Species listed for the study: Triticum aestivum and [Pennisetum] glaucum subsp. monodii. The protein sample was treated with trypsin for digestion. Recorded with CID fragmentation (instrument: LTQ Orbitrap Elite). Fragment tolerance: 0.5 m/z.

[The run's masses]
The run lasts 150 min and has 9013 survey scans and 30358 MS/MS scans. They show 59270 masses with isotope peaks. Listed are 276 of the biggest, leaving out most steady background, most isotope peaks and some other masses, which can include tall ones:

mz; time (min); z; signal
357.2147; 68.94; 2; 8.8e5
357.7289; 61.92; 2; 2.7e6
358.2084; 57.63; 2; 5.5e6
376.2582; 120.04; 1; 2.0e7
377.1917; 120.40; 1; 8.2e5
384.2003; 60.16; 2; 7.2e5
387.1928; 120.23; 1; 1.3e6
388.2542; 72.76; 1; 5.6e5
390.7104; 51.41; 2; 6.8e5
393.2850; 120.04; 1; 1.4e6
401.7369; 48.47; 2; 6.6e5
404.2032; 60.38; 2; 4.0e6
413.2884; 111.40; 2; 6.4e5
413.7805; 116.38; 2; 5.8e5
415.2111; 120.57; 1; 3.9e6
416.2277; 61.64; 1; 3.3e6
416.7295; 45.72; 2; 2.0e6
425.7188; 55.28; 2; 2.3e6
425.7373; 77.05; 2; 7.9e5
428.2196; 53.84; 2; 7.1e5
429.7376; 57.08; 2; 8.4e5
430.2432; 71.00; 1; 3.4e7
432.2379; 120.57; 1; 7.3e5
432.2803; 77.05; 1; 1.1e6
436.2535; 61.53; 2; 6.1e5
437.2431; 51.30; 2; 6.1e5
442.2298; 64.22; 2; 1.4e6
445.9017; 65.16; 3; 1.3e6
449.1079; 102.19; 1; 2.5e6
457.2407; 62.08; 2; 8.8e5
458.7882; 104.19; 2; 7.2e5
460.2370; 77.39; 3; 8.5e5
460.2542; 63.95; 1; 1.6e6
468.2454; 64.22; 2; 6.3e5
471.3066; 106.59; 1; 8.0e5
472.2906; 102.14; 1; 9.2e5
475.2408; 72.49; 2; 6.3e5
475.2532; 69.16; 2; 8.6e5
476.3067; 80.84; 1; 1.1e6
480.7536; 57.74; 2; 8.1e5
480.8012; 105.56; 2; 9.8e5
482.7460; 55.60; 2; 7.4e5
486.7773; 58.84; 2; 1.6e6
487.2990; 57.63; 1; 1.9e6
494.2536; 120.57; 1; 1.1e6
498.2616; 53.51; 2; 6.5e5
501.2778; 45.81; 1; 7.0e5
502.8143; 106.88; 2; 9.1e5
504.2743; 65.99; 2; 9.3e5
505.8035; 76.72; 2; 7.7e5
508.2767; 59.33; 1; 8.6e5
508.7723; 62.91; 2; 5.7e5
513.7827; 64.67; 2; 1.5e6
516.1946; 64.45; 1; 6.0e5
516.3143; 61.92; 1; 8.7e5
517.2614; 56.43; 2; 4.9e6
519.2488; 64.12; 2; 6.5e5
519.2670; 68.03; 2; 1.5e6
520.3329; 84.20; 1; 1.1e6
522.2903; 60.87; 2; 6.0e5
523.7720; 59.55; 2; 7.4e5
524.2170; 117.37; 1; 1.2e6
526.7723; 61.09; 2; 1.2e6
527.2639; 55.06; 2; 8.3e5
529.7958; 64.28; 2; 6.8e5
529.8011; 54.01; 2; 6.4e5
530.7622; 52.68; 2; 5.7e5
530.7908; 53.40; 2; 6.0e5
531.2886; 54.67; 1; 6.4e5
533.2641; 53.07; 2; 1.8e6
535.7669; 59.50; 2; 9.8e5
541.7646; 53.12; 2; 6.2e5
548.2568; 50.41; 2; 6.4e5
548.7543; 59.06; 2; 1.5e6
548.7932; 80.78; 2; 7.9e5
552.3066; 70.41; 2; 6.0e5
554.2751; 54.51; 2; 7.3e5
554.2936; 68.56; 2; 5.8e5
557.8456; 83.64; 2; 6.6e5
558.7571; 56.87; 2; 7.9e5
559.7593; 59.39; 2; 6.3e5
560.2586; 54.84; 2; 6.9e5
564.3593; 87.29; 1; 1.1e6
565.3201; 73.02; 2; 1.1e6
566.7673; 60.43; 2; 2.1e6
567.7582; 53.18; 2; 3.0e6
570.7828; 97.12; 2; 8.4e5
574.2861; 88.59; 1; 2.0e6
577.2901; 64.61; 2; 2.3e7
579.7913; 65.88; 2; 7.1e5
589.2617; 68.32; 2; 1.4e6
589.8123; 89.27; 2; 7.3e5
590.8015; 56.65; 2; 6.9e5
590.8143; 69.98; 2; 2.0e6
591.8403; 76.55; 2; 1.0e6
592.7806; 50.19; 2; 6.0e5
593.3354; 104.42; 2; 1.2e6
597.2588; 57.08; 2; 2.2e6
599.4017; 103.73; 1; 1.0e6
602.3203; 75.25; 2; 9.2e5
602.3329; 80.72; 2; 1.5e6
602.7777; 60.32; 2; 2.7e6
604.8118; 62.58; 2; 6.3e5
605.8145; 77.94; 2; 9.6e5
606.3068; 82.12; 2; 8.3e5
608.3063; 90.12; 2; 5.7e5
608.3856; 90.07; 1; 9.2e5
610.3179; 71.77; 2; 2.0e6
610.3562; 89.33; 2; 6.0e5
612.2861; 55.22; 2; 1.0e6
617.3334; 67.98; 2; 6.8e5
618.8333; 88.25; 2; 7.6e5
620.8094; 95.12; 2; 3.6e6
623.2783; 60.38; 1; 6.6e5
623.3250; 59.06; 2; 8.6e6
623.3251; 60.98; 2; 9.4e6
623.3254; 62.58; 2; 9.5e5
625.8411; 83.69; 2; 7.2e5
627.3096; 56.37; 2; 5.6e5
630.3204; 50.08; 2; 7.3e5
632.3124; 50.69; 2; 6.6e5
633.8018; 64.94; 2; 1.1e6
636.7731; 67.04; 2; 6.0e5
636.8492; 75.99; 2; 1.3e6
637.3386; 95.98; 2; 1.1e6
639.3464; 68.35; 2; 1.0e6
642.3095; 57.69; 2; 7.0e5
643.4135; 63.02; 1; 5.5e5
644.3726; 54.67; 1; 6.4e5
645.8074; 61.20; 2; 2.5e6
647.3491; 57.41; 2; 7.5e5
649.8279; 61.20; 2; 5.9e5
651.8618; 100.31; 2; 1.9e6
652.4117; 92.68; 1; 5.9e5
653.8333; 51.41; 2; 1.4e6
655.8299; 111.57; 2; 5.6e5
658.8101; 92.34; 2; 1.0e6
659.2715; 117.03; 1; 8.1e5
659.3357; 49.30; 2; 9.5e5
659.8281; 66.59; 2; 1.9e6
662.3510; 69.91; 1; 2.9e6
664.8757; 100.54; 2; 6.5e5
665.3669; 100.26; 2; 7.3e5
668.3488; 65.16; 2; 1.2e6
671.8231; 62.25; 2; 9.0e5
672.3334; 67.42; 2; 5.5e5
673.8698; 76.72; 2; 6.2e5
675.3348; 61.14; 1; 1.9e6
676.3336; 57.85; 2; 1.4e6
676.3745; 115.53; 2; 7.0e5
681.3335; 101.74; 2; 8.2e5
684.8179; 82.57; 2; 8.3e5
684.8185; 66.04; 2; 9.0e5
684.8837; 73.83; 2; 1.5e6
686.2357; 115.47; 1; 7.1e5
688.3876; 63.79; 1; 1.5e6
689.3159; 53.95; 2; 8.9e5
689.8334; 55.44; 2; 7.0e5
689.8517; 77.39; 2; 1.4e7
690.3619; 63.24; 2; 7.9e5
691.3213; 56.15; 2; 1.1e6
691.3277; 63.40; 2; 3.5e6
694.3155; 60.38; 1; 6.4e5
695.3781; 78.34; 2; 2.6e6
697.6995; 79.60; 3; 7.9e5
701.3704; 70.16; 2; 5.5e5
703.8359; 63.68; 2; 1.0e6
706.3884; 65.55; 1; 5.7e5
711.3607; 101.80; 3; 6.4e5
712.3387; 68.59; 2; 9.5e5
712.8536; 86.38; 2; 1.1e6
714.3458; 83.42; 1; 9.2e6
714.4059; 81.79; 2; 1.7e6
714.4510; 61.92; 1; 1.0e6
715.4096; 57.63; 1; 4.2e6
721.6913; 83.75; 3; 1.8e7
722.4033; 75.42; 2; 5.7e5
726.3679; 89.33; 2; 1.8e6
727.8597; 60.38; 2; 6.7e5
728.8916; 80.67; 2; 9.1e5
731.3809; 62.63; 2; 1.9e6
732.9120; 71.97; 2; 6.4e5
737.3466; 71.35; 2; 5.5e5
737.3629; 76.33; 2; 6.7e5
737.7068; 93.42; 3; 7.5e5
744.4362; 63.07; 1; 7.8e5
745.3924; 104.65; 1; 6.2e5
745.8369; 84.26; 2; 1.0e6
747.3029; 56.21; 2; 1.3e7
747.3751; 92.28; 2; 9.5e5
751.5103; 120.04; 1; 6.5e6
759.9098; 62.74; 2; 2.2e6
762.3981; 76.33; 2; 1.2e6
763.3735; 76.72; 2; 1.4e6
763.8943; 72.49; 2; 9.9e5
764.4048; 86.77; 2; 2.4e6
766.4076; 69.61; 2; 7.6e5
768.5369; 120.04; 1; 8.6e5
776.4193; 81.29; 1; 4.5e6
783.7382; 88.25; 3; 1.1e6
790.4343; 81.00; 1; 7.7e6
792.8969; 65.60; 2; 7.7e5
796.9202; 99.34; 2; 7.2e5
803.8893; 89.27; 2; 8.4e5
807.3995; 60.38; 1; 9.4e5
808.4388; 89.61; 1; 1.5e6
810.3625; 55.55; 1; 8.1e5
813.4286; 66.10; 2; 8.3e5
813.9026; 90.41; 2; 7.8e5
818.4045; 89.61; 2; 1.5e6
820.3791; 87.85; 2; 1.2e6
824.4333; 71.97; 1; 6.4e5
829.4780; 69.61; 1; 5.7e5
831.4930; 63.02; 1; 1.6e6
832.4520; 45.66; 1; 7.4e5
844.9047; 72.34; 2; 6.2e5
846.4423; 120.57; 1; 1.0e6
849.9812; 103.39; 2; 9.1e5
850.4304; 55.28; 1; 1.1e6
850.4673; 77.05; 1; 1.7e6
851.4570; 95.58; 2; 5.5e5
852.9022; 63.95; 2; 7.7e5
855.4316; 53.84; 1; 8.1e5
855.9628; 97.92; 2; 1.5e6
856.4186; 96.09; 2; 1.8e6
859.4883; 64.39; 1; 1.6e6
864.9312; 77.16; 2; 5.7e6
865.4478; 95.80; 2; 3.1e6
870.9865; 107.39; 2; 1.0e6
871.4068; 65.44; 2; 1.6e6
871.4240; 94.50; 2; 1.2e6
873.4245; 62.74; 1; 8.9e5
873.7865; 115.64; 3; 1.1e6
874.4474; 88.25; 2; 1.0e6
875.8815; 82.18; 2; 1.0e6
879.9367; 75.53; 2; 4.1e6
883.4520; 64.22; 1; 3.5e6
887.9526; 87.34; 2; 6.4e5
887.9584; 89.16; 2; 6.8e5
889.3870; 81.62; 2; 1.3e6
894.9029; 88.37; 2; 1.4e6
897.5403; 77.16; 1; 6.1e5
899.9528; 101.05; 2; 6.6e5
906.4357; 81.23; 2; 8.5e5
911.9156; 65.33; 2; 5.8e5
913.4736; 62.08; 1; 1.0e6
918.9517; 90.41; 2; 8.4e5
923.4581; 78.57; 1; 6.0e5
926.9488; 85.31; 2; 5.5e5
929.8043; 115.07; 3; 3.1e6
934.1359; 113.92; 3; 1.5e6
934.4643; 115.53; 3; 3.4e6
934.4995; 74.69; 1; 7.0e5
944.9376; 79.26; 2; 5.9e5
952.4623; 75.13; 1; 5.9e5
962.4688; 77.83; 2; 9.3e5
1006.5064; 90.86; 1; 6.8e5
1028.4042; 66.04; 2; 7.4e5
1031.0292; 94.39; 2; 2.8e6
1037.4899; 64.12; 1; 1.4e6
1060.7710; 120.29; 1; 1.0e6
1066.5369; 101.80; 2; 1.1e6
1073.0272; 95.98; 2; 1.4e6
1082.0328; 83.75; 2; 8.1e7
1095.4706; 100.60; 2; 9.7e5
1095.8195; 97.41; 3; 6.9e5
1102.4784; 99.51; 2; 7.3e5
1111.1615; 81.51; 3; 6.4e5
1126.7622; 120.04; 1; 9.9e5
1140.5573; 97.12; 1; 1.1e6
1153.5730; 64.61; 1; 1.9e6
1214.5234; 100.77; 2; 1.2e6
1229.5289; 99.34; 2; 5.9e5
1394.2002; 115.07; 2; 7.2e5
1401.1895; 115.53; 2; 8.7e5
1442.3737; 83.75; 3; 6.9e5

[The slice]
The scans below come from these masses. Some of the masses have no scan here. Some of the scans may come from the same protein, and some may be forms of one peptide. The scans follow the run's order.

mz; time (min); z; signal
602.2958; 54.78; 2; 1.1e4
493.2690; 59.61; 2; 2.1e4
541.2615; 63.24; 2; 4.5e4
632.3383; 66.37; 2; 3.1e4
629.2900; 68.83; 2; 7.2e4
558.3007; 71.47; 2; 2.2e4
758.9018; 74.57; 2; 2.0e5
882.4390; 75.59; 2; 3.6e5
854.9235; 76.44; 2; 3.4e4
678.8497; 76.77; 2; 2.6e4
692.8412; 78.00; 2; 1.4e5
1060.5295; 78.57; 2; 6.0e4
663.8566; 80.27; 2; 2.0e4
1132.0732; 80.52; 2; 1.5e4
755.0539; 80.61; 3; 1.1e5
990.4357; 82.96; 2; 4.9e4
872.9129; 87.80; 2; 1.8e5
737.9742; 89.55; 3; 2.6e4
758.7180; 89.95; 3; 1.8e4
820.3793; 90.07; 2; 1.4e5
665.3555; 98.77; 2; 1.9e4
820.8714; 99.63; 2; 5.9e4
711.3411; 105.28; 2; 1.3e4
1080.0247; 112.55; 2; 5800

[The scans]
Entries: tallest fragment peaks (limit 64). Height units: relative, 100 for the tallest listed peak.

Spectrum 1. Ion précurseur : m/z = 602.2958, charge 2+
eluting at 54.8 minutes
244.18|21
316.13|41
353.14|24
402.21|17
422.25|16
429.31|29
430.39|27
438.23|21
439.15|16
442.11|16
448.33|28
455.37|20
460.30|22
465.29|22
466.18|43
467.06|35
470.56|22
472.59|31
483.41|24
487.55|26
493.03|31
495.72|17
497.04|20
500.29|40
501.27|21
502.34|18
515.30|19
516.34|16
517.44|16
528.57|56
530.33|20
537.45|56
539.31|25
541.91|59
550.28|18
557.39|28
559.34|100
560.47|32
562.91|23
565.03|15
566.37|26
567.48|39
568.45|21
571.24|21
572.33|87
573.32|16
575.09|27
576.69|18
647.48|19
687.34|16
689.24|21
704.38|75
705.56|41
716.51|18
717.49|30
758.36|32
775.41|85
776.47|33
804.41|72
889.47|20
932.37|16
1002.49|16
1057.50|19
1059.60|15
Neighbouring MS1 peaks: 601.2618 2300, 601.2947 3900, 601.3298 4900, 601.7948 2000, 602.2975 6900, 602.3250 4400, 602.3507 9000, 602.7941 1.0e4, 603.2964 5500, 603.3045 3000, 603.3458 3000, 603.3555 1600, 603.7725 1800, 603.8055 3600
Ranked matches:
#1 DAELAGEEAK(carb)K (very likely, 85%)
#2 other (long shot, 15%)
Protein: Annexin (CFC21_089167, A0A9R1LCK1, Triticum aestivum)
Fragment annotation:
775.41,y7
704.38,y6
705.56,y6 iso1
316.13,b3
500.29,b5
776.47,y7 iso1
429.31,b4
557.39,b6
539.31,b6-H2O
647.48,y5
1057.50,b10
687.34,y6-NH3

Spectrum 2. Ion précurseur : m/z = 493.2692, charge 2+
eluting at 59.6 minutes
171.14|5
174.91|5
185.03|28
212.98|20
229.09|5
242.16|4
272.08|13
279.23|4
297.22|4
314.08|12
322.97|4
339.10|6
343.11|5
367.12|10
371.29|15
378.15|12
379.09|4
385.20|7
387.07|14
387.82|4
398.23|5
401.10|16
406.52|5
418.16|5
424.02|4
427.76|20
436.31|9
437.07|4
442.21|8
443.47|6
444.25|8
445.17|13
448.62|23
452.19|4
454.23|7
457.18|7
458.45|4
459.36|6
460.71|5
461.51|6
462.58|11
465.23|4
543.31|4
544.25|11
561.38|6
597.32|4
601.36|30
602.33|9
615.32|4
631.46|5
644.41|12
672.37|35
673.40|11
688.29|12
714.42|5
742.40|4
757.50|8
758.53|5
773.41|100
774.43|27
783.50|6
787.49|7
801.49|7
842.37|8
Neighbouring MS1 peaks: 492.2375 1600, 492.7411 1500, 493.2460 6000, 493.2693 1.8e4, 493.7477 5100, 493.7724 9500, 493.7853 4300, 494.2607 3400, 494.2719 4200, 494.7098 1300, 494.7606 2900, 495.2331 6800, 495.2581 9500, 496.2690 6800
Ranked matches:
#1 LVTADDVPR (near certain, 99%)
Protein: Cytochrome P450 (CFC21_073633, A0A9R1KVD9, Triticum aestivum)
Fragment annotation:
773.41,y7
672.37,y6
601.36,y5
774.43,y7 iso1
427.76,y8-H2O++
371.29,y3
272.08,y2
314.08,b3
673.40,y6 iso1
602.33,y5 iso1
385.20,b4
714.42,b7
615.32,b6
597.32,b6-H2O

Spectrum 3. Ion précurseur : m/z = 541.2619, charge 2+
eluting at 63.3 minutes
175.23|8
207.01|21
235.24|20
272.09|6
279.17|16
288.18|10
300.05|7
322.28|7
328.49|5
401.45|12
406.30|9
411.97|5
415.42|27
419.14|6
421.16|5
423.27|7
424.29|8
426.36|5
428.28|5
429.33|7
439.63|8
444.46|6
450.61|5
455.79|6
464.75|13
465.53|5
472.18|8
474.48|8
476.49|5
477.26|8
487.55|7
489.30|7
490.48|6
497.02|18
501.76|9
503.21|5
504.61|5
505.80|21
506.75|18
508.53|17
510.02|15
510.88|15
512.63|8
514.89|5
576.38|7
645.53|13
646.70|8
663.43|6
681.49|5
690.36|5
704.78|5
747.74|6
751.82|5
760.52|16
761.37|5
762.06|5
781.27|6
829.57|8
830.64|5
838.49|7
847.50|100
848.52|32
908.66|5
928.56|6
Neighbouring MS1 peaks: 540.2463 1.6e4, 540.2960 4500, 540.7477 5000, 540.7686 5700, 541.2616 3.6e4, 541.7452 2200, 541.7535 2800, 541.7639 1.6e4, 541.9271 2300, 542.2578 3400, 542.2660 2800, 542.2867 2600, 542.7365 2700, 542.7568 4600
Ranked matches:
#1 AYSDDEIIR (near certain, 99%)
Protein: Annexin (CFC21_089167, A0A9R1LCK1, Triticum aestivum)
Fragment annotation:
847.50,y7
848.52,y7 iso1
415.42,y7-H2O++
505.80,y8++
235.24,b2
497.02,y8-H2O++
760.52,y6
645.53,y5
401.45,y3
288.18,y2
424.29,y7++
829.57,y7-H2O
175.23,y1
322.28,b3
663.43,b6-H2O
761.37,y6 iso1
830.64,y7-H2O iso1
681.49,b6

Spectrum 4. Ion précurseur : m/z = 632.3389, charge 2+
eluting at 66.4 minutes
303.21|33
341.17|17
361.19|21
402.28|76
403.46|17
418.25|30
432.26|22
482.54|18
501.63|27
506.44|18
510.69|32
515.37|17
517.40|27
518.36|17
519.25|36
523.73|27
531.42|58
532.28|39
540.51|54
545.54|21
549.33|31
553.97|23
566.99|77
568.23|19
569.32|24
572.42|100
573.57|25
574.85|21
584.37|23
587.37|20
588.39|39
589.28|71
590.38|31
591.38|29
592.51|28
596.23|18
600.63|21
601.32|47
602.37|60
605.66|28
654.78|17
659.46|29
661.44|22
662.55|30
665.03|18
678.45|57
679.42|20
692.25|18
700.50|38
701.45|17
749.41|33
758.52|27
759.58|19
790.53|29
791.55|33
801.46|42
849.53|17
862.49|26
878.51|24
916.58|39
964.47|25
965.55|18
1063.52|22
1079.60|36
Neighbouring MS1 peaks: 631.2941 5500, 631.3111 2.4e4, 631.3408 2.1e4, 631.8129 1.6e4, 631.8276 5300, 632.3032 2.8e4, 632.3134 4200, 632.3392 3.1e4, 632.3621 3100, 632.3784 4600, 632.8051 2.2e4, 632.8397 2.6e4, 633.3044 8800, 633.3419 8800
Ranked matches:
#1 LAYDTQGIVQR (near certain, 99%)
Protein: transaldolase (CFC21_109418, A0A9R1NCW1, Triticum aestivum)
Fragment annotation:
572.42,y5
402.28,y3
540.51,y9++
801.46,y7
916.58,y8
700.50,y6
1079.60,y9
303.21,y2
749.41,b7
862.49,b8
573.57,y5 iso1
692.25,b6
515.37,y4
403.46,y3 iso1
701.45,y6 iso1

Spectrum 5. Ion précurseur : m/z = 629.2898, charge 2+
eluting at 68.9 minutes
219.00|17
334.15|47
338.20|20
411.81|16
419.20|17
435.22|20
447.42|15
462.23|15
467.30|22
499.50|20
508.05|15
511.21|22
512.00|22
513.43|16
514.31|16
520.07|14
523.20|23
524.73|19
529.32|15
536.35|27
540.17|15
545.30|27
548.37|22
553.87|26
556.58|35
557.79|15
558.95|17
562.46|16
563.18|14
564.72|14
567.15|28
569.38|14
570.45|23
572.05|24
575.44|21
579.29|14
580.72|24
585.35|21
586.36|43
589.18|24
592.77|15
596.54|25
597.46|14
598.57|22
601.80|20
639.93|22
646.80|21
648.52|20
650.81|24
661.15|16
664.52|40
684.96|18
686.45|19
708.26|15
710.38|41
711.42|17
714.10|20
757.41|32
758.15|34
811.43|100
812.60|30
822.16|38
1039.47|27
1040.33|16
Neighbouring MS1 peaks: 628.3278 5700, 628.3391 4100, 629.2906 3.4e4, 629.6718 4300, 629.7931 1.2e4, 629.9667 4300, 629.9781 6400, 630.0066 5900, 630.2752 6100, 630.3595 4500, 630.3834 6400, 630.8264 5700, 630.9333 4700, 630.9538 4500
Ranked matches:
#1 FADLTNEEYR (near certain, 99%)
Protein: Oryzain alpha chain (LOC123047107, A0A3B6CEV4, Triticum aestivum)
Fragment annotation:
811.43,y6
334.15,b3
710.38,y5
812.60,y6 iso1
1039.47,y8
467.30,y3
548.37,b5
338.20,y2
419.20,a4
219.00,b2
711.42,y5 iso1
1040.33,y8 iso1
447.42,b4
579.29,y4-NH3

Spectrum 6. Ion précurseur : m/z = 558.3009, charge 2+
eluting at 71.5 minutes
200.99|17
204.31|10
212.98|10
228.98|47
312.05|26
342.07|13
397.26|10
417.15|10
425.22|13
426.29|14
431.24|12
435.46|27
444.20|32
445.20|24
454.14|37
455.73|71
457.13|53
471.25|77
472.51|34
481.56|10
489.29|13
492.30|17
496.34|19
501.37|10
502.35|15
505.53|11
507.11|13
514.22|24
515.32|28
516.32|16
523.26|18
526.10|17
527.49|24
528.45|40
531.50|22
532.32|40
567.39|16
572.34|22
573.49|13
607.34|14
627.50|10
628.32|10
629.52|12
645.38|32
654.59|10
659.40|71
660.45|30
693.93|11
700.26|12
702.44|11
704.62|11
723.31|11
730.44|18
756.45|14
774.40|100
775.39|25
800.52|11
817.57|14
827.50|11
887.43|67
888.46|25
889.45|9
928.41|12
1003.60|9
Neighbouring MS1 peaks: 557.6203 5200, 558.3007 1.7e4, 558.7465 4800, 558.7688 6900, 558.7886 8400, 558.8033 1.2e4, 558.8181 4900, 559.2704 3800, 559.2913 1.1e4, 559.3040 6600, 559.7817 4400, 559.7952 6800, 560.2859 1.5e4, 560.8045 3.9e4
Ranked matches:
#1 LDIDSTPGLGK (near certain, 99%)
Protein: Glucose/Sorbosone dehydrogenase domain-containing protein (CFC21_063786, A0A9R1H0D1, Triticum aestivum)
Fragment annotation:
774.40,y8
471.25,y5
659.40,y7
887.43,y9
457.13,b4
228.98,b2
645.38,b6
444.20,y9++
660.45,y7 iso1
888.46,y9 iso1
775.39,y8 iso1
572.34,y6
342.07,b3

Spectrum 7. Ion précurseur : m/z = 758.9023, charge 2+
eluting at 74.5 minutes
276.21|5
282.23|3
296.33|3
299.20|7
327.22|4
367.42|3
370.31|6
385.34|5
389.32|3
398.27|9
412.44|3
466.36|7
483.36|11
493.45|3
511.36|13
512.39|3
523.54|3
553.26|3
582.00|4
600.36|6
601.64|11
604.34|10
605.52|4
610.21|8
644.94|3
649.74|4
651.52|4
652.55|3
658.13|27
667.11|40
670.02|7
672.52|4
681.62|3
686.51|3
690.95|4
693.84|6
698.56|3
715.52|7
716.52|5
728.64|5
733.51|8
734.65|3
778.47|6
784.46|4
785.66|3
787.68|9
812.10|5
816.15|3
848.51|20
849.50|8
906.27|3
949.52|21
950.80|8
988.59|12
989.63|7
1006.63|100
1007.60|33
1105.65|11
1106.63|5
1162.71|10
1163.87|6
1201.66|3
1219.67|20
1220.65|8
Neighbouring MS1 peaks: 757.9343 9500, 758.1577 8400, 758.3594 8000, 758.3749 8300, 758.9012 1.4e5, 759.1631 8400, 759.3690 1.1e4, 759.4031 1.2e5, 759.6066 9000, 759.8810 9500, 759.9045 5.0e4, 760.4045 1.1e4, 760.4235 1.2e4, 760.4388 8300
Ranked matches:
#1 LALGGVGTDENTLTR (near certain, 99%)
Protein: Annexin (CFC21_089167, A0A9R1LCK1, Triticum aestivum)
Fragment annotation:
1006.63,y9
667.11,y13++
1007.60,y9 iso1
658.13,y13-H2O++
949.52,y8
848.51,y7
1219.67,y12
511.36,b6
988.59,y9-H2O
1105.65,y10
601.64,y12-H2O++
483.36,a6
1162.71,y11
604.34,y5
1220.65,y12 iso1
849.50,y7 iso1
733.51,y6
715.52,y6-H2O
1163.87,y11 iso1
1106.63,y10 iso1
276.21,y2
651.52,b8-H2O
582.00,y11++
605.52,y5 iso1
784.46,b9
389.32,y3
493.45,b6-H2O
1201.66,y12-H2O
412.44,b5
734.65,y6 iso1
512.39,b6 iso1

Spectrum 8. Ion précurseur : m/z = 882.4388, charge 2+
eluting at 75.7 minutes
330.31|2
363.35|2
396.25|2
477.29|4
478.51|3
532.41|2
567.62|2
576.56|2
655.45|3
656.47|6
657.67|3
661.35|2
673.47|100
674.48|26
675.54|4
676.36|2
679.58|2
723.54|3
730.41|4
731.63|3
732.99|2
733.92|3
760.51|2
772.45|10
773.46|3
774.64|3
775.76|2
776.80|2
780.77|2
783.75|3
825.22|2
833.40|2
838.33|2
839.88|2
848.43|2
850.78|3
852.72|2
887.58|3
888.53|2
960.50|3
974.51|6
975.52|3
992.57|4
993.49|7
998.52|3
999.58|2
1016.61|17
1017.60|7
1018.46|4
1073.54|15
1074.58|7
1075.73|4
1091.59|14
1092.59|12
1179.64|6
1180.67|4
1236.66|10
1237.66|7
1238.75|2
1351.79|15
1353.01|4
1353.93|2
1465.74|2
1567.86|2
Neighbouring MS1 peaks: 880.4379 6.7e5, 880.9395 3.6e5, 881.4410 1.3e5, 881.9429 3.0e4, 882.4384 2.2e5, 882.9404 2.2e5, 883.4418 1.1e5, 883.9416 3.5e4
Ranked matches:
#1 VVTIDGYEDVPVNSEK (near certain, 99%)
Protein: Oryzain alpha chain (LOC123047107, A0A3B6CEV4, Triticum aestivum)
Fragment annotation:
673.47,y6
674.48,y6 iso1
1016.61,y9
1073.54,b10-H2O
1351.79,y12
1091.59,b10
772.45,y7
1236.66,y11
1074.58,b10-H2O iso1
1237.66,y11 iso1
1017.60,y9 iso1
1179.64,y10
974.51,b9-H2O
656.47,y6-NH3
730.41,b7-H2O
1180.67,y10 iso1
992.57,b9
477.29,y4
887.58,y8
773.46,y7 iso1
998.52,y9-H2O
975.52,b9-H2O iso1
655.45,y6-H2O
732.99,y13++
363.35,y3
888.53,y8 iso1

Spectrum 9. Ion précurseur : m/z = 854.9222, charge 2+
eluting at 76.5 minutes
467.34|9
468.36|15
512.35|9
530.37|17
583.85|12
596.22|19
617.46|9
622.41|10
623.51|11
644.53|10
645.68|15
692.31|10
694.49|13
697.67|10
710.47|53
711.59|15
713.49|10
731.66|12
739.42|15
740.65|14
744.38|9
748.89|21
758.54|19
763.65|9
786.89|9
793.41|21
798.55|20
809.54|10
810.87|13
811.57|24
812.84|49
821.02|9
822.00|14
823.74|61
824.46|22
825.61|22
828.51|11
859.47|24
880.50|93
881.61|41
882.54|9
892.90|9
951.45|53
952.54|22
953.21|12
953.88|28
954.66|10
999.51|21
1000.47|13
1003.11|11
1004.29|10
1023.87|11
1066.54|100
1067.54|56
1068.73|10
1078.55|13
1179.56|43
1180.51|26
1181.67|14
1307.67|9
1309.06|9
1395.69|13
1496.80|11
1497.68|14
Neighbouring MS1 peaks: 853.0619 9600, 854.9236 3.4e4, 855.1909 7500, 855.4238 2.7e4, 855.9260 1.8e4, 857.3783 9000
Ranked matches:
#1 IVTSEIDAGLNEEYR (near certain, 99%)
Protein: Uridine kinase (LOC123151749, A0A3B6REU6, Triticum aestivum)
Fragment annotation:
1066.54,y9
880.50,y7
823.74,y6
1067.54,y9 iso1
710.47,y5
951.45,y8
1179.56,y10
881.61,y7 iso1
1180.51,y10 iso1
811.57,b8-H2O
952.54,y8 iso1
748.89,y13++
999.51,b10
798.55,y14++
596.22,y4
758.54,b7
530.37,b5
711.59,y5 iso1
1000.47,b10 iso1
1395.69,y12
1496.80,y13
692.31,y5-H2O
512.35,b5-H2O
467.34,y3

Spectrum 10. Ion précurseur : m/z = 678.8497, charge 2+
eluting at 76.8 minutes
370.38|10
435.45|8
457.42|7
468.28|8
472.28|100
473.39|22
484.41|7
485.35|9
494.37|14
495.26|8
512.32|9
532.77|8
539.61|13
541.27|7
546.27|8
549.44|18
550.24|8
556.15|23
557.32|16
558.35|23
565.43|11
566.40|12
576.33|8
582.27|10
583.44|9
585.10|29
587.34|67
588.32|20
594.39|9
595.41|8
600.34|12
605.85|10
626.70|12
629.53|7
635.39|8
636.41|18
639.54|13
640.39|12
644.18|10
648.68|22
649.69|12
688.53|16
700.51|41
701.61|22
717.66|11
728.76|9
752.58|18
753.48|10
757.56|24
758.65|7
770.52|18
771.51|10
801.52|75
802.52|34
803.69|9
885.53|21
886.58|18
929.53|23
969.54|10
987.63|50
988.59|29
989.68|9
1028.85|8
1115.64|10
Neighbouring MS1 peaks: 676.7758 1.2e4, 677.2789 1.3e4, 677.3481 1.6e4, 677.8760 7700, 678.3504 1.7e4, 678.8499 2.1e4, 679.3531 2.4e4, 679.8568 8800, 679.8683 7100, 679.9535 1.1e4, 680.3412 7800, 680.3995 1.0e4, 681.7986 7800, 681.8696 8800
Ranked matches:
#1 AVAQWTLDPAER (near certain, 99%)
Protein: Annexin (CFC21_089167, A0A9R1LCK1, Triticum aestivum)
Fragment annotation:
472.28,y4
801.52,y7
587.34,y5
987.63,y8
700.51,y6
802.52,y7 iso1
988.59,y8 iso1
558.35,y9++
473.39,y4 iso1
701.61,y6 iso1
885.53,b8
588.32,y5 iso1
752.58,b7-H2O
770.52,b7
494.37,y8++
969.54,y8-H2O
771.51,b7 iso1
370.38,b4
1115.64,y9
629.53,a6

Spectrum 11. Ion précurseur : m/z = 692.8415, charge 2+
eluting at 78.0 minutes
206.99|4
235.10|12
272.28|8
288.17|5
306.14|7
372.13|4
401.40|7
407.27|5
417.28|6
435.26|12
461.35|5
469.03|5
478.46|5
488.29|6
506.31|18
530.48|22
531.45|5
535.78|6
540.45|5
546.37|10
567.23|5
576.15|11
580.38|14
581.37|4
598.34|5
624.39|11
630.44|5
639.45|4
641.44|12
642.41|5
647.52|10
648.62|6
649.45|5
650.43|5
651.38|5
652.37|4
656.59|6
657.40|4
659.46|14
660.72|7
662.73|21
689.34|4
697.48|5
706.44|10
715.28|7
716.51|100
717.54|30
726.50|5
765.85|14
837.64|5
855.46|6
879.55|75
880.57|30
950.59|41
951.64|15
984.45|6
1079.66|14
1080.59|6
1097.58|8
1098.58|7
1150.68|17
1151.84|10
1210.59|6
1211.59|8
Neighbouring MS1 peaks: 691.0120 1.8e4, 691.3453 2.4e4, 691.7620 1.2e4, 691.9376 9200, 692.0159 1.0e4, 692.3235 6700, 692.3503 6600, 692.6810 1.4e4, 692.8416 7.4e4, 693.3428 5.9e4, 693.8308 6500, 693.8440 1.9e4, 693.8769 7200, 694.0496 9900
Ranked matches:
#1 AYAEAYGEELLR (near certain, 99%)
Protein: Annexin (CFC21_089167, A0A9R1LCK1, Triticum aestivum)
Fragment annotation:
716.51,y6
879.55,y7
950.59,y8
717.54,y6 iso1
880.57,y7 iso1
530.48,y4
506.31,b5
1150.68,y10
951.64,y8 iso1
659.46,y5
1079.66,y9
641.44,y5-H2O
235.10,b2
435.26,b4
576.15,y10++
1151.84,y10 iso1
1097.58,b10
306.14,b3
401.40,y3
1098.58,b10 iso1
488.29,b5-H2O
417.28,b4-H2O
1210.59,b11
855.46,b8
1080.59,y9 iso1
984.45,b9
651.38,b6-H2O
726.50,b7
531.45,y4 iso1
478.46,a5
540.45,y9++
407.27,a4

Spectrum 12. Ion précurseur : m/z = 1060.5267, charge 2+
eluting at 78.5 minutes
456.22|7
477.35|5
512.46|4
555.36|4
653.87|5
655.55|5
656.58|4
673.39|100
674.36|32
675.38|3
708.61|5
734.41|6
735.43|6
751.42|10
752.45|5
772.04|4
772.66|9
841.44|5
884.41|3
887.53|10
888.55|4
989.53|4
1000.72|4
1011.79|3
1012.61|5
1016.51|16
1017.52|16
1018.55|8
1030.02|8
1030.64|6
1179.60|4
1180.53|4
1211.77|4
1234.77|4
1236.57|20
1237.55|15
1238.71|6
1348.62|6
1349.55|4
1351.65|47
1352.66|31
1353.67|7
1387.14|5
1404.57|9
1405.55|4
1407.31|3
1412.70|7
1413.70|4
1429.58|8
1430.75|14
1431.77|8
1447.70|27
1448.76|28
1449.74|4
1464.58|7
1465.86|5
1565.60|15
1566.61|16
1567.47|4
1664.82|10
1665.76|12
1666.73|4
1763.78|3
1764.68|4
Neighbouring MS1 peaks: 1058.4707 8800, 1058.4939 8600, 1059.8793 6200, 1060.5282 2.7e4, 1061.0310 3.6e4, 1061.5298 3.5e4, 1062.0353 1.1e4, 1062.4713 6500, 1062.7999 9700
Relative to scan 8, this peptide measures about 356.18 Da heavier. The peaks in common include that scan's y4, y6, y8, y9, y10, y11 and y12. Moved by the same mass: that scan's b9 to 1348.62 (b12 here), b10 to 1447.70 (b13 here).
Ranked matches:
#1 NAK(carb)VVTIDGYEDVPVNSEK (very likely, 85%)
#2 (carb)-NAKVVTIDGYEDVPVNSEK (long shot, 5%)
Same sequence; the site is what is uncertain.
Protein: Oryzain alpha chain (LOC123047107, A0A3B6CEV4, Triticum aestivum)
Fragment annotation under the best match:
673.39,y6
1351.65,y12
674.36,y6 iso1
1352.66,y12 iso1
1448.76,b13 iso1
1447.70,b13
1236.57,y11
1016.51,y9
1566.61,y14 iso1
1237.55,y11 iso1
1565.60,y14
1430.75,b13-NH3
1665.76,y15 iso1
887.53,y8
1664.82,y15
751.42,b7-H2O
1431.77,b13-NH3 iso1
1464.58,y13
456.22,b4
1348.62,b12
477.35,y4
1349.55,b12 iso1
1179.60,y10
555.36,b5
888.55,y8 iso1
1180.53,y10 iso1
1764.68,y16 iso1
1763.78,y16
884.41,b8

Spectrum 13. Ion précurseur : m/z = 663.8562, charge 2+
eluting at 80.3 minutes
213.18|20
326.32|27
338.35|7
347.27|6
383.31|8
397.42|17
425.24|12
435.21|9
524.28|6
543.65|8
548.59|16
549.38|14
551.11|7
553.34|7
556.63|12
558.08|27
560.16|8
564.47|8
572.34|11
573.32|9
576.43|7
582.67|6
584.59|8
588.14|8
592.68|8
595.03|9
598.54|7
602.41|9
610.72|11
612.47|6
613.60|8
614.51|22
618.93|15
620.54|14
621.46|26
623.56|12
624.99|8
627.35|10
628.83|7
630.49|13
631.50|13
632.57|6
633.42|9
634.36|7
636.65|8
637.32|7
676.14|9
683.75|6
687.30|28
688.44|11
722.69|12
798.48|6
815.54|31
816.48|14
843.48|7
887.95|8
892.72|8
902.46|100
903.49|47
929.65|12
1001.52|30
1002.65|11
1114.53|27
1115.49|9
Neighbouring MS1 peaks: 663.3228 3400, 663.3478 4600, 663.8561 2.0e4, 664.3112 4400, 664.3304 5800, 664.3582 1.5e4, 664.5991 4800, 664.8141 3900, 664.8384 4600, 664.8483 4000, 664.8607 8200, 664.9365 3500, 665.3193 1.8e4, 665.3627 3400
Ranked matches:
#1 VLLVSQDSFYR (near certain, 99%)
Protein: a variant or close relative of Uridine kinase (LOC123151749, A0A3B6REU6, Triticum aestivum)
Fragment annotation:
902.46,y7
903.49,y7 iso1
815.54,y6
1001.52,y8
687.30,y5
326.32,b3
1114.53,y9
558.08,y9++
614.51,y10++
213.18,b2
397.42,a4
816.48,y6 iso1
425.24,b4
688.44,y5 iso1
572.34,y4
1002.65,y8 iso1
1115.49,y9 iso1
338.35,y2
612.47,a6
798.48,y6-NH3

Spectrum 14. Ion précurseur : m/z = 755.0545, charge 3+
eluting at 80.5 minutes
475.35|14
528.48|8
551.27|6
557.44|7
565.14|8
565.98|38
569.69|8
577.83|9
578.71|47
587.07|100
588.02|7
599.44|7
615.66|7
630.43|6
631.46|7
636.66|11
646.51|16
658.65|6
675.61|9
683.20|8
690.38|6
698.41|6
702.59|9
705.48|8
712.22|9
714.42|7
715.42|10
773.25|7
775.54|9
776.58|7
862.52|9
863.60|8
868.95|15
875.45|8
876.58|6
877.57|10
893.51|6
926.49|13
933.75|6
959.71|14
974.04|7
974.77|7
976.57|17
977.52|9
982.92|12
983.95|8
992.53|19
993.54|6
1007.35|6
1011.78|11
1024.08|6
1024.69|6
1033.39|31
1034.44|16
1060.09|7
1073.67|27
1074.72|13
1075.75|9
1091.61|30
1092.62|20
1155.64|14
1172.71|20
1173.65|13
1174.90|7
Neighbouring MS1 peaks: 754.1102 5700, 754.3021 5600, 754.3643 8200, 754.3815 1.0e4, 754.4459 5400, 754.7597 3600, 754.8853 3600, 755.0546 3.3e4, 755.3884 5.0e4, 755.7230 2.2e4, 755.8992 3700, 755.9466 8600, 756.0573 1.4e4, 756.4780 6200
Relative to scan 8, the neutral mass is about 499.28 Da heavier. The peaks in common include that scan's b9 and b10. Shifted by that mass: scan 8's y3 to 862.52 (y7 here), y4 to 976.57 (y8 here), y6 to 1172.71 (y10 here).
Ranked matches:
#1 VVTIDGYEDVPVNSEK(carb)SLQK (very likely, 90%)
Protein: Oryzain alpha chain (LOC123047107, A0A3B6CEV4, Triticum aestivum)
Fragment annotation:
587.07,y10++
1033.39,y18++
1091.61,b10
1073.67,y19-H2O++ or b10-H2O
1172.71,y10
1092.62,b10 iso1
992.53,b9
976.57,y8
646.51,y5
1155.64,y10-NH3
475.35,y4
1173.65,y10 iso1
636.66,y11++
877.57,b8
775.54,y6
862.52,y7
977.52,y8 iso1
528.48,b5
557.44,a6
1024.08,y18-H2O++
993.54,b9 iso1

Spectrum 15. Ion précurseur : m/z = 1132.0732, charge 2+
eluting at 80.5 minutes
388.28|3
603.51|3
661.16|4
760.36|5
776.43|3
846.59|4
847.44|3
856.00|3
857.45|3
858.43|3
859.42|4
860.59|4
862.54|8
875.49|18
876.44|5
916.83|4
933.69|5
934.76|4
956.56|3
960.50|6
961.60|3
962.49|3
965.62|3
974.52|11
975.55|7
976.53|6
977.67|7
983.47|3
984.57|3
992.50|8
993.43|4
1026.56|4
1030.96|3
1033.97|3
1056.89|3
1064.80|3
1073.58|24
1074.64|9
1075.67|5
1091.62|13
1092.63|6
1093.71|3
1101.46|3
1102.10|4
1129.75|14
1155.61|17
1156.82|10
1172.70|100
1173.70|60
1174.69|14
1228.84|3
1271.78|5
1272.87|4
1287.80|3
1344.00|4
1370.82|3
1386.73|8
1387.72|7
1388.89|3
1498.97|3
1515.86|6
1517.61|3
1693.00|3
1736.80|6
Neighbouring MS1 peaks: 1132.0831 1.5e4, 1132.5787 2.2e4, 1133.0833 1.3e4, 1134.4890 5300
Ranked matches:
#1 VVTIDGYEDVPVNSEK(carb)SLQK (long shot, 35%)
#2 other (likely, 65%)
Protein: Oryzain alpha chain (LOC123047107, A0A3B6CEV4, Triticum aestivum), if the peptide is right
Fragment annotation:
1172.70,y10
1173.70,y10 iso1
1073.58,b10-H2O
1155.61,y10-NH3
1091.62,b10
974.52,b9-H2O
1074.64,b10-H2O iso1
862.54,y7
1386.73,y12
992.50,b9
1387.72,y12 iso1
976.53,y8
1092.63,b10 iso1
1515.86,y13
1075.67,y9
1271.78,y11
1272.87,y11 iso1
993.43,b9 iso1
1287.80,b12
388.28,y3

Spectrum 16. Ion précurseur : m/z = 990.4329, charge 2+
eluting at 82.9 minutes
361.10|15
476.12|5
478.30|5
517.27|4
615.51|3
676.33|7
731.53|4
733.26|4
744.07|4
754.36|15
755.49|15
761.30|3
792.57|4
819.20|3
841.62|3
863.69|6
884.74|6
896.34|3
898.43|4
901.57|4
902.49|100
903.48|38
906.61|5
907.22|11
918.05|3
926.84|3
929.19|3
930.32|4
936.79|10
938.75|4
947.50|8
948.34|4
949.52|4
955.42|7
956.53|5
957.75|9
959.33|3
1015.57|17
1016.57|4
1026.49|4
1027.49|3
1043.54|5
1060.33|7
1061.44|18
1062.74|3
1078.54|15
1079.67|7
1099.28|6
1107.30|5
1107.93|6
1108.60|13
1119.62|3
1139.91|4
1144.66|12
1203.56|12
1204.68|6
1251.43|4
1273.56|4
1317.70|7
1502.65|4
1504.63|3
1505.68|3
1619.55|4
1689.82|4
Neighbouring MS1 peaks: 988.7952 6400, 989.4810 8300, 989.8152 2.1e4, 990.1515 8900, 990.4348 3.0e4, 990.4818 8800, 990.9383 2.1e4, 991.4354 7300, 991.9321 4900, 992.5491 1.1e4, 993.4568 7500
Ranked matches:
#1 YQADDNEELPETVDWR (near certain, 99%)
Protein: Oryzain alpha chain (LOC123047107, A0A3B6CEV4, Triticum aestivum)
Fragment annotation:
902.49,y7
903.48,y7 iso1
1061.44,b9-NH3
1015.57,y8
361.10,y2
1078.54,b9
1144.66,y9
947.50,b8-H2O
1060.33,b9-H2O
676.33,y5
1079.67,b9 iso1
476.12,y3
478.30,b4
1273.56,y10
1619.55,b14
1502.65,y12
1016.57,y8 iso1
819.20,b7-NH3
1505.68,b13 iso1
1504.63,b13

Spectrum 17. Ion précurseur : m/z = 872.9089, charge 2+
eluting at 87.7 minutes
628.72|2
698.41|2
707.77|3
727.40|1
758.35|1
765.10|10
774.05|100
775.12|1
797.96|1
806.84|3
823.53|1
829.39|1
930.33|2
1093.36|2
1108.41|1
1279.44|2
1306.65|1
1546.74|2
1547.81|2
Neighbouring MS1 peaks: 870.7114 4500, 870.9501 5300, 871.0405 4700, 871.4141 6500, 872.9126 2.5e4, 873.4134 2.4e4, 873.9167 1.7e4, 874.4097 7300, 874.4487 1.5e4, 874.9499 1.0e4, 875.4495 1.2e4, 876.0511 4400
Ranked matches:
#1 VVPGLGEYGDRYFGTD (near certain, 99%)
Protein: Uridine kinase (LOC123151749, A0A3B6REU6, Triticum aestivum)
Fragment annotation:
774.05,y14++
765.10,y14-H2O++
806.84,b15++
930.33,y8
758.35,y6
1306.65,b12

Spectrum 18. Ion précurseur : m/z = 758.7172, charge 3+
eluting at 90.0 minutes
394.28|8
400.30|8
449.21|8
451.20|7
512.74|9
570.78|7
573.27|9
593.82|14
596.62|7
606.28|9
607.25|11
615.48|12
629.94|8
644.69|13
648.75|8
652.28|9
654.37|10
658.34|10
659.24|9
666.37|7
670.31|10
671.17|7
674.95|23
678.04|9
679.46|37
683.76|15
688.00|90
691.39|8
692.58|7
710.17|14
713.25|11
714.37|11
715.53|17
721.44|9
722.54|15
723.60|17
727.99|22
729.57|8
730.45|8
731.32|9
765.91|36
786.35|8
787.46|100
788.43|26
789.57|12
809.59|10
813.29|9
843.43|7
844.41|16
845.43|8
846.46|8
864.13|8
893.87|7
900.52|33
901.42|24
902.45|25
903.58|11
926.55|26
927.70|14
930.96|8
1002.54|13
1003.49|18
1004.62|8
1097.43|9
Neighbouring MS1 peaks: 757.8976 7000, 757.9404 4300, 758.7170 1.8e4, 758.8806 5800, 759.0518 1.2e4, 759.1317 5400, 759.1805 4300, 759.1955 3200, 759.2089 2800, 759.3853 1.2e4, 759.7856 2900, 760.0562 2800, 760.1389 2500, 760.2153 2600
Ranked matches:
#1 VGDDGQQLIYNK(carb)LPSDIAER (toss-up, 40%)
#2 ETRVELRAGSTGDGGIGAWWR (long shot, 5%)
#3 other (toss-up, 55%)
The fragments do not clearly separate these candidates.
Protein: Uridine kinase (LOC123151749, A0A3B6REU6, Triticum aestivum), if the peptide is right
Fragment annotation under the best match:
787.46,y7
688.00,b12++
900.52,y8
788.43,y7 iso1
926.55,b9
901.42,y8 iso1
674.95,y11++
927.70,b9 iso1
813.29,b8
731.32,y12++
394.28,y7++
893.87,b16++

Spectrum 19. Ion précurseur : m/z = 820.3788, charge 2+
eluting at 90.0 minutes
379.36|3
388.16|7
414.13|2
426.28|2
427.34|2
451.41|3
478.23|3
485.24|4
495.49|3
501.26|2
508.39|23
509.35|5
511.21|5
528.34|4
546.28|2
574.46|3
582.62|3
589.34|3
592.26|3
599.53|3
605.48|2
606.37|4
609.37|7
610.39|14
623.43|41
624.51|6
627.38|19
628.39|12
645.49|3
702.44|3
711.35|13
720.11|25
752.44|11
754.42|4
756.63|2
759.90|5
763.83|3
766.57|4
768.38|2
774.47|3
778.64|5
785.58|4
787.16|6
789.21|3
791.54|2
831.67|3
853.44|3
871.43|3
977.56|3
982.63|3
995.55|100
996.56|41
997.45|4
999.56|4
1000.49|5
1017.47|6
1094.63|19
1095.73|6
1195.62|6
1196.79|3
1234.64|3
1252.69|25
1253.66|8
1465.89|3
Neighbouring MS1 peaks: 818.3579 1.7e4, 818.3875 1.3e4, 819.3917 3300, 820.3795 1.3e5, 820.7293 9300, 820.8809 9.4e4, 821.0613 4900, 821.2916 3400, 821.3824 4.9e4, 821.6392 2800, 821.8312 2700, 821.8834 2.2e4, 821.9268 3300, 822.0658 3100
Ranked matches:
#1 NSWGTVWGEDGYIR (near certain, 99%)
Protein: Oryzain alpha chain (LOC123047107, A0A3B6CEV4, Triticum aestivum)
Fragment annotation:
995.55,y8
623.43,y5
996.56,y8 iso1
1252.69,y11
720.11,y12++
508.39,y4
1094.63,y9
627.38,b6-H2O
752.44,y6
1253.66,y11 iso1
388.16,b3
1195.62,y10
1017.47,b9
624.51,y5 iso1
1095.73,y9 iso1
1000.49,b9-NH3
509.35,y4 iso1
528.34,b5-H2O
606.37,y5-NH3
999.56,b9-H2O
1234.64,y11-H2O
645.49,b6
1196.79,y10 iso1
451.41,y3
871.43,b8-NH3
977.56,y8-H2O
605.48,y5-H2O
791.54,y7-H2O
546.28,b5

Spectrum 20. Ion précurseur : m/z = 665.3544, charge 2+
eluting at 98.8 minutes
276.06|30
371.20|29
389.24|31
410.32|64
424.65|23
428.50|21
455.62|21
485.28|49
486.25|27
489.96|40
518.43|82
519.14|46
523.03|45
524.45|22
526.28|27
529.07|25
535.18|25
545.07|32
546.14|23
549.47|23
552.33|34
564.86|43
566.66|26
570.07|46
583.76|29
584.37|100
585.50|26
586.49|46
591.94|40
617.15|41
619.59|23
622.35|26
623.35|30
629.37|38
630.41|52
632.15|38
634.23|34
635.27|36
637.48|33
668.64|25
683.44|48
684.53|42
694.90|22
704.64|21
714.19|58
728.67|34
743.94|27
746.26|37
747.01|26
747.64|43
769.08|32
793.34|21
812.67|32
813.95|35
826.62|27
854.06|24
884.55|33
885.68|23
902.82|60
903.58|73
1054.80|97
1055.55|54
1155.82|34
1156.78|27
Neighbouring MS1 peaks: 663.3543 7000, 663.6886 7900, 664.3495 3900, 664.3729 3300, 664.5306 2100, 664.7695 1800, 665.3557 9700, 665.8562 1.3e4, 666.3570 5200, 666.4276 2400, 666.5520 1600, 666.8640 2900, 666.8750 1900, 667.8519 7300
Ranked matches:
#1 (ac)-AAATAGVVEELTR (near certain, 99%)
Protein: Uncharacterized protein (CFC21_011669, A0A9R1DNB9, Triticum aestivum)
Fragment annotation:
584.37,b7
1054.80,b11
518.43,y4
410.32,b5-H2O
902.82,y8
485.28,b6
683.44,b8
746.26,y6
1155.82,b12
812.67,b9
389.24,y3
276.06,y2
371.20,y3-H2O
1156.78,b12 iso1
585.50,b7 iso1
529.07,y10-H2O++
428.50,b5

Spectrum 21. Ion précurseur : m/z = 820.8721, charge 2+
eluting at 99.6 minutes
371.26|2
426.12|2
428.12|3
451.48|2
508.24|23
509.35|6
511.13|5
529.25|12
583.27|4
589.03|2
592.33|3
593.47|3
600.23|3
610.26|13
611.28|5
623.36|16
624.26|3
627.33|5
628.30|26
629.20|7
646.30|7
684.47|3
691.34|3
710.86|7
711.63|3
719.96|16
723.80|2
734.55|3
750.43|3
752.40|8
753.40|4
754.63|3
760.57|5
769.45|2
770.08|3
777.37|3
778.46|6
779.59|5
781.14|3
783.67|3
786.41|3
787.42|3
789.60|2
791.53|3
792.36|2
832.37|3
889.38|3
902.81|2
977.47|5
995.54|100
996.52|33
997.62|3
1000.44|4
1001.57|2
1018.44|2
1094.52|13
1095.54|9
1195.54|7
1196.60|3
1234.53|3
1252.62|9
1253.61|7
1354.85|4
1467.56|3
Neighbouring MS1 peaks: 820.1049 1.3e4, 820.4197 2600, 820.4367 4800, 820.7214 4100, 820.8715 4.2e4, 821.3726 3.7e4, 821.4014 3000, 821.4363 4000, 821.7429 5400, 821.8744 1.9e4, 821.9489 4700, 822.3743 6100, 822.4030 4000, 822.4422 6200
Compared with scan 19, this peptide measures about 0.99 Da heavier. The peaks in common include that scan's y4, y5, y6, y8, y9, y10, y11 and y12++.
Ranked matches:
#1 N(deam)SWGTVWGEDGYIR (very likely, 95%)
Protein: Oryzain alpha chain (LOC123047107, A0A3B6CEV4, Triticum aestivum)
Fragment annotation:
995.54,y8
996.52,y8 iso1
628.30,b6-H2O
508.24,y4
623.36,y5
719.96,y12++
1094.52,y9
529.25,b5-H2O
1095.54,y9 iso1
1252.62,y11
752.40,y6
646.30,b6
1195.54,y10
1253.61,y11 iso1
509.35,y4 iso1
977.47,y8-H2O
753.40,y6 iso1
1000.44,b9-H2O
1234.53,y11-H2O
832.37,b7
624.26,y5 iso1
428.12,b4-H2O
1196.60,y10 iso1
889.38,b8
1018.44,b9
371.26,b3-H2O
1001.57,b9-H2O iso1

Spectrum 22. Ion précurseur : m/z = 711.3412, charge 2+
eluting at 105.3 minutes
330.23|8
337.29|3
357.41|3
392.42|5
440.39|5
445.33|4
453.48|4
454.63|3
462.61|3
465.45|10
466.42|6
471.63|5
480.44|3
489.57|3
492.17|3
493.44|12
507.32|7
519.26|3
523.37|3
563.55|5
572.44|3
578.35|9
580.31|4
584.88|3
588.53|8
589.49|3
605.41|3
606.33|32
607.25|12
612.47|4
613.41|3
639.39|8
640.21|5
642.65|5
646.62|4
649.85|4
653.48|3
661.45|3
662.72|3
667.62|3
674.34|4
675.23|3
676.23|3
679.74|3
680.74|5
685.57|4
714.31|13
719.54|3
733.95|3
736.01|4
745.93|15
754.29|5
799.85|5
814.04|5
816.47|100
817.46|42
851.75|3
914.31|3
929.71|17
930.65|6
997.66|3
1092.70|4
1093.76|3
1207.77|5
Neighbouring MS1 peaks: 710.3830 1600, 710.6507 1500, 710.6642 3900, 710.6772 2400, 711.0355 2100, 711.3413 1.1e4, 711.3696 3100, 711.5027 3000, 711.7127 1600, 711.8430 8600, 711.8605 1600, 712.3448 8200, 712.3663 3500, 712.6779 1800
Ranked matches:
#1 DVDYLPFFYSR (near certain, 99%)
Protein: monodehydroascorbate reductase (NADH) (CFC21_088899, A0A9R1IJU9, Triticum aestivum)
Fragment annotation:
816.47,y6
817.46,y6 iso1
606.33,b5
929.71,y7
607.25,b5 iso1
493.44,b4
465.45,y7++ or a4
578.35,a5
330.23,b3
588.53,b5-H2O
930.65,y7 iso1
1207.77,y9
1092.70,y8
685.57,b6-H2O
589.49,b5-H2O iso1
997.66,b8
572.44,y4
719.54,y5
1093.76,y8 iso1

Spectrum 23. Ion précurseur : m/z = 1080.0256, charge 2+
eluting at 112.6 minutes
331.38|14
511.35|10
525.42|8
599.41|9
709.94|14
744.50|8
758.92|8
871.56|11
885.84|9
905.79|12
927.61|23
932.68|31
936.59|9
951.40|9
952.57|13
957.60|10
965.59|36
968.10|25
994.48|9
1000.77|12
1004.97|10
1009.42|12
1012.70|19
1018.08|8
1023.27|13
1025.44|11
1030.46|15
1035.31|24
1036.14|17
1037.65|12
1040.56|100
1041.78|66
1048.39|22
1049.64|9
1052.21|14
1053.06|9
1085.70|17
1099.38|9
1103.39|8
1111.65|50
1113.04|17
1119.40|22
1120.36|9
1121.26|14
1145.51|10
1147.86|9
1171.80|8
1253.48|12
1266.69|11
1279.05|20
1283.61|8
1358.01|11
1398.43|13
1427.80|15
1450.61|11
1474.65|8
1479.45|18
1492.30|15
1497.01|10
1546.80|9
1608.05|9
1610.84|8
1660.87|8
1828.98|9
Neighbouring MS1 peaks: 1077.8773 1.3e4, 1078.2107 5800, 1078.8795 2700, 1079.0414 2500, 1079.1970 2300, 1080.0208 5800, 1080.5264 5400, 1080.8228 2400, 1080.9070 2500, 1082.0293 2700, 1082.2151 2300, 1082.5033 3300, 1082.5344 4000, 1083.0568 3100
Ranked matches:
#1 DNPFSDDSGLAPEIWALGVR (toss-up, 60%)
#2 other (toss-up, 40%)
Protein: Glucose/Sorbosone dehydrogenase domain-containing protein (CFC21_063786, A0A9R1H0D1, Triticum aestivum), if the peptide is right
Fragment annotation:
1040.56,y9
1111.65,y10
965.59,y18++
1119.40,b11
1048.39,b10
1030.46,b10-H2O
1120.36,b11 iso1

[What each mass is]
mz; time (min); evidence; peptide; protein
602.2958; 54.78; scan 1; DAELAGEEAK(carb)K; Annexin (A0A9R1LCK1)
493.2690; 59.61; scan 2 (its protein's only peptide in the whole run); LVTADDVPR; Cytochrome P450 (A0A9R1KVD9) (rests on one peptide)
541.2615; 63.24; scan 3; AYSDDEIIR; Annexin (A0A9R1LCK1)
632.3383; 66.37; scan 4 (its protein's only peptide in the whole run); LAYDTQGIVQR; transaldolase (A0A9R1NCW1) (rests on one peptide)
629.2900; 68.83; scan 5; FADLTNEEYR; Oryzain alpha chain (A0A3B6CEV4)
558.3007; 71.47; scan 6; LDIDSTPGLGK; Glucose/Sorbosone dehydrogenase domain-containing protein (A0A9R1H0D1)
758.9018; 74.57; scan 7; LALGGVGTDENTLTR; Annexin (A0A9R1LCK1)
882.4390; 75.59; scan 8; VVTIDGYEDVPVNSEK; Oryzain alpha chain (A0A3B6CEV4)
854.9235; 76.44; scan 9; IVTSEIDAGLNEEYR; Uridine kinase (A0A3B6REU6)
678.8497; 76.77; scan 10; AVAQWTLDPAER; Annexin (A0A9R1LCK1)
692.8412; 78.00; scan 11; AYAEAYGEELLR; Annexin (A0A9R1LCK1)
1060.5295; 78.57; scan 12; NAK(carb)VVTIDGYEDVPVNSEK (site uncertain); Oryzain alpha chain (A0A3B6CEV4)
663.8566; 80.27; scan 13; VLLVSQDSFYR; a variant or close relative of Uridine kinase (A0A3B6REU6)
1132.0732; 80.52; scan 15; VVTIDGYEDVPVNSEK(carb)SLQK (only a guess); Oryzain alpha chain (A0A3B6CEV4), if the peptide is right
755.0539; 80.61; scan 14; VVTIDGYEDVPVNSEK(carb)SLQK; Oryzain alpha chain (A0A3B6CEV4)
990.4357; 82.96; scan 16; YQADDNEELPETVDWR; Oryzain alpha chain (A0A3B6CEV4)
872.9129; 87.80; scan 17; VVPGLGEYGDRYFGTD; Uridine kinase (A0A3B6REU6)
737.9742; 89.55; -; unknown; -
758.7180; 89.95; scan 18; VGDDGQQLIYNK(carb)LPSDIAER (only a guess); Uridine kinase (A0A3B6REU6), if the peptide is right
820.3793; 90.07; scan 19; NSWGTVWGEDGYIR; Oryzain alpha chain (A0A3B6CEV4)
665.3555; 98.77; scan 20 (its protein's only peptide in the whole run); (ac)-AAATAGVVEELTR; Uncharacterized protein (A0A9R1DNB9) (rests on one peptide)
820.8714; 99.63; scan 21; N(deam)SWGTVWGEDGYIR; Oryzain alpha chain (A0A3B6CEV4)
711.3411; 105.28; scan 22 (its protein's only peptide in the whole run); DVDYLPFFYSR; monodehydroascorbate reductase (NADH) (A0A9R1IJU9) (rests on one peptide)
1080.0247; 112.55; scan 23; DNPFSDDSGLAPEIWALGVR (uncertain); Glucose/Sorbosone dehydrogenase domain-containing protein (A0A9R1H0D1), if the peptide is right

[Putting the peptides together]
- Scans 1, 3, 7, 10 and 11: 5 peptides of Annexin (CFC21_089167, A0A9R1LCK1, Triticum aestivum). These scans cover residues 52-63, 76-98, 183-191 and 252-266 of its 315 residues.
- Scans 5, 8, 12, 14, 16, 19 and 21: 6 peptides of Oryzain alpha chain (LOC123047107, A0A3B6CEV4, Triticum aestivum). These scans cover residues 95-104, 124-139, 234-256 and 312-325 of its 463 residues. Scan 15 may belong here too.
- Scans 9, 13 and 17: 3 peptides of Uridine kinase (LOC123151749, A0A3B6REU6, Triticum aestivum) or of its close relatives. Scan 18 may belong here too.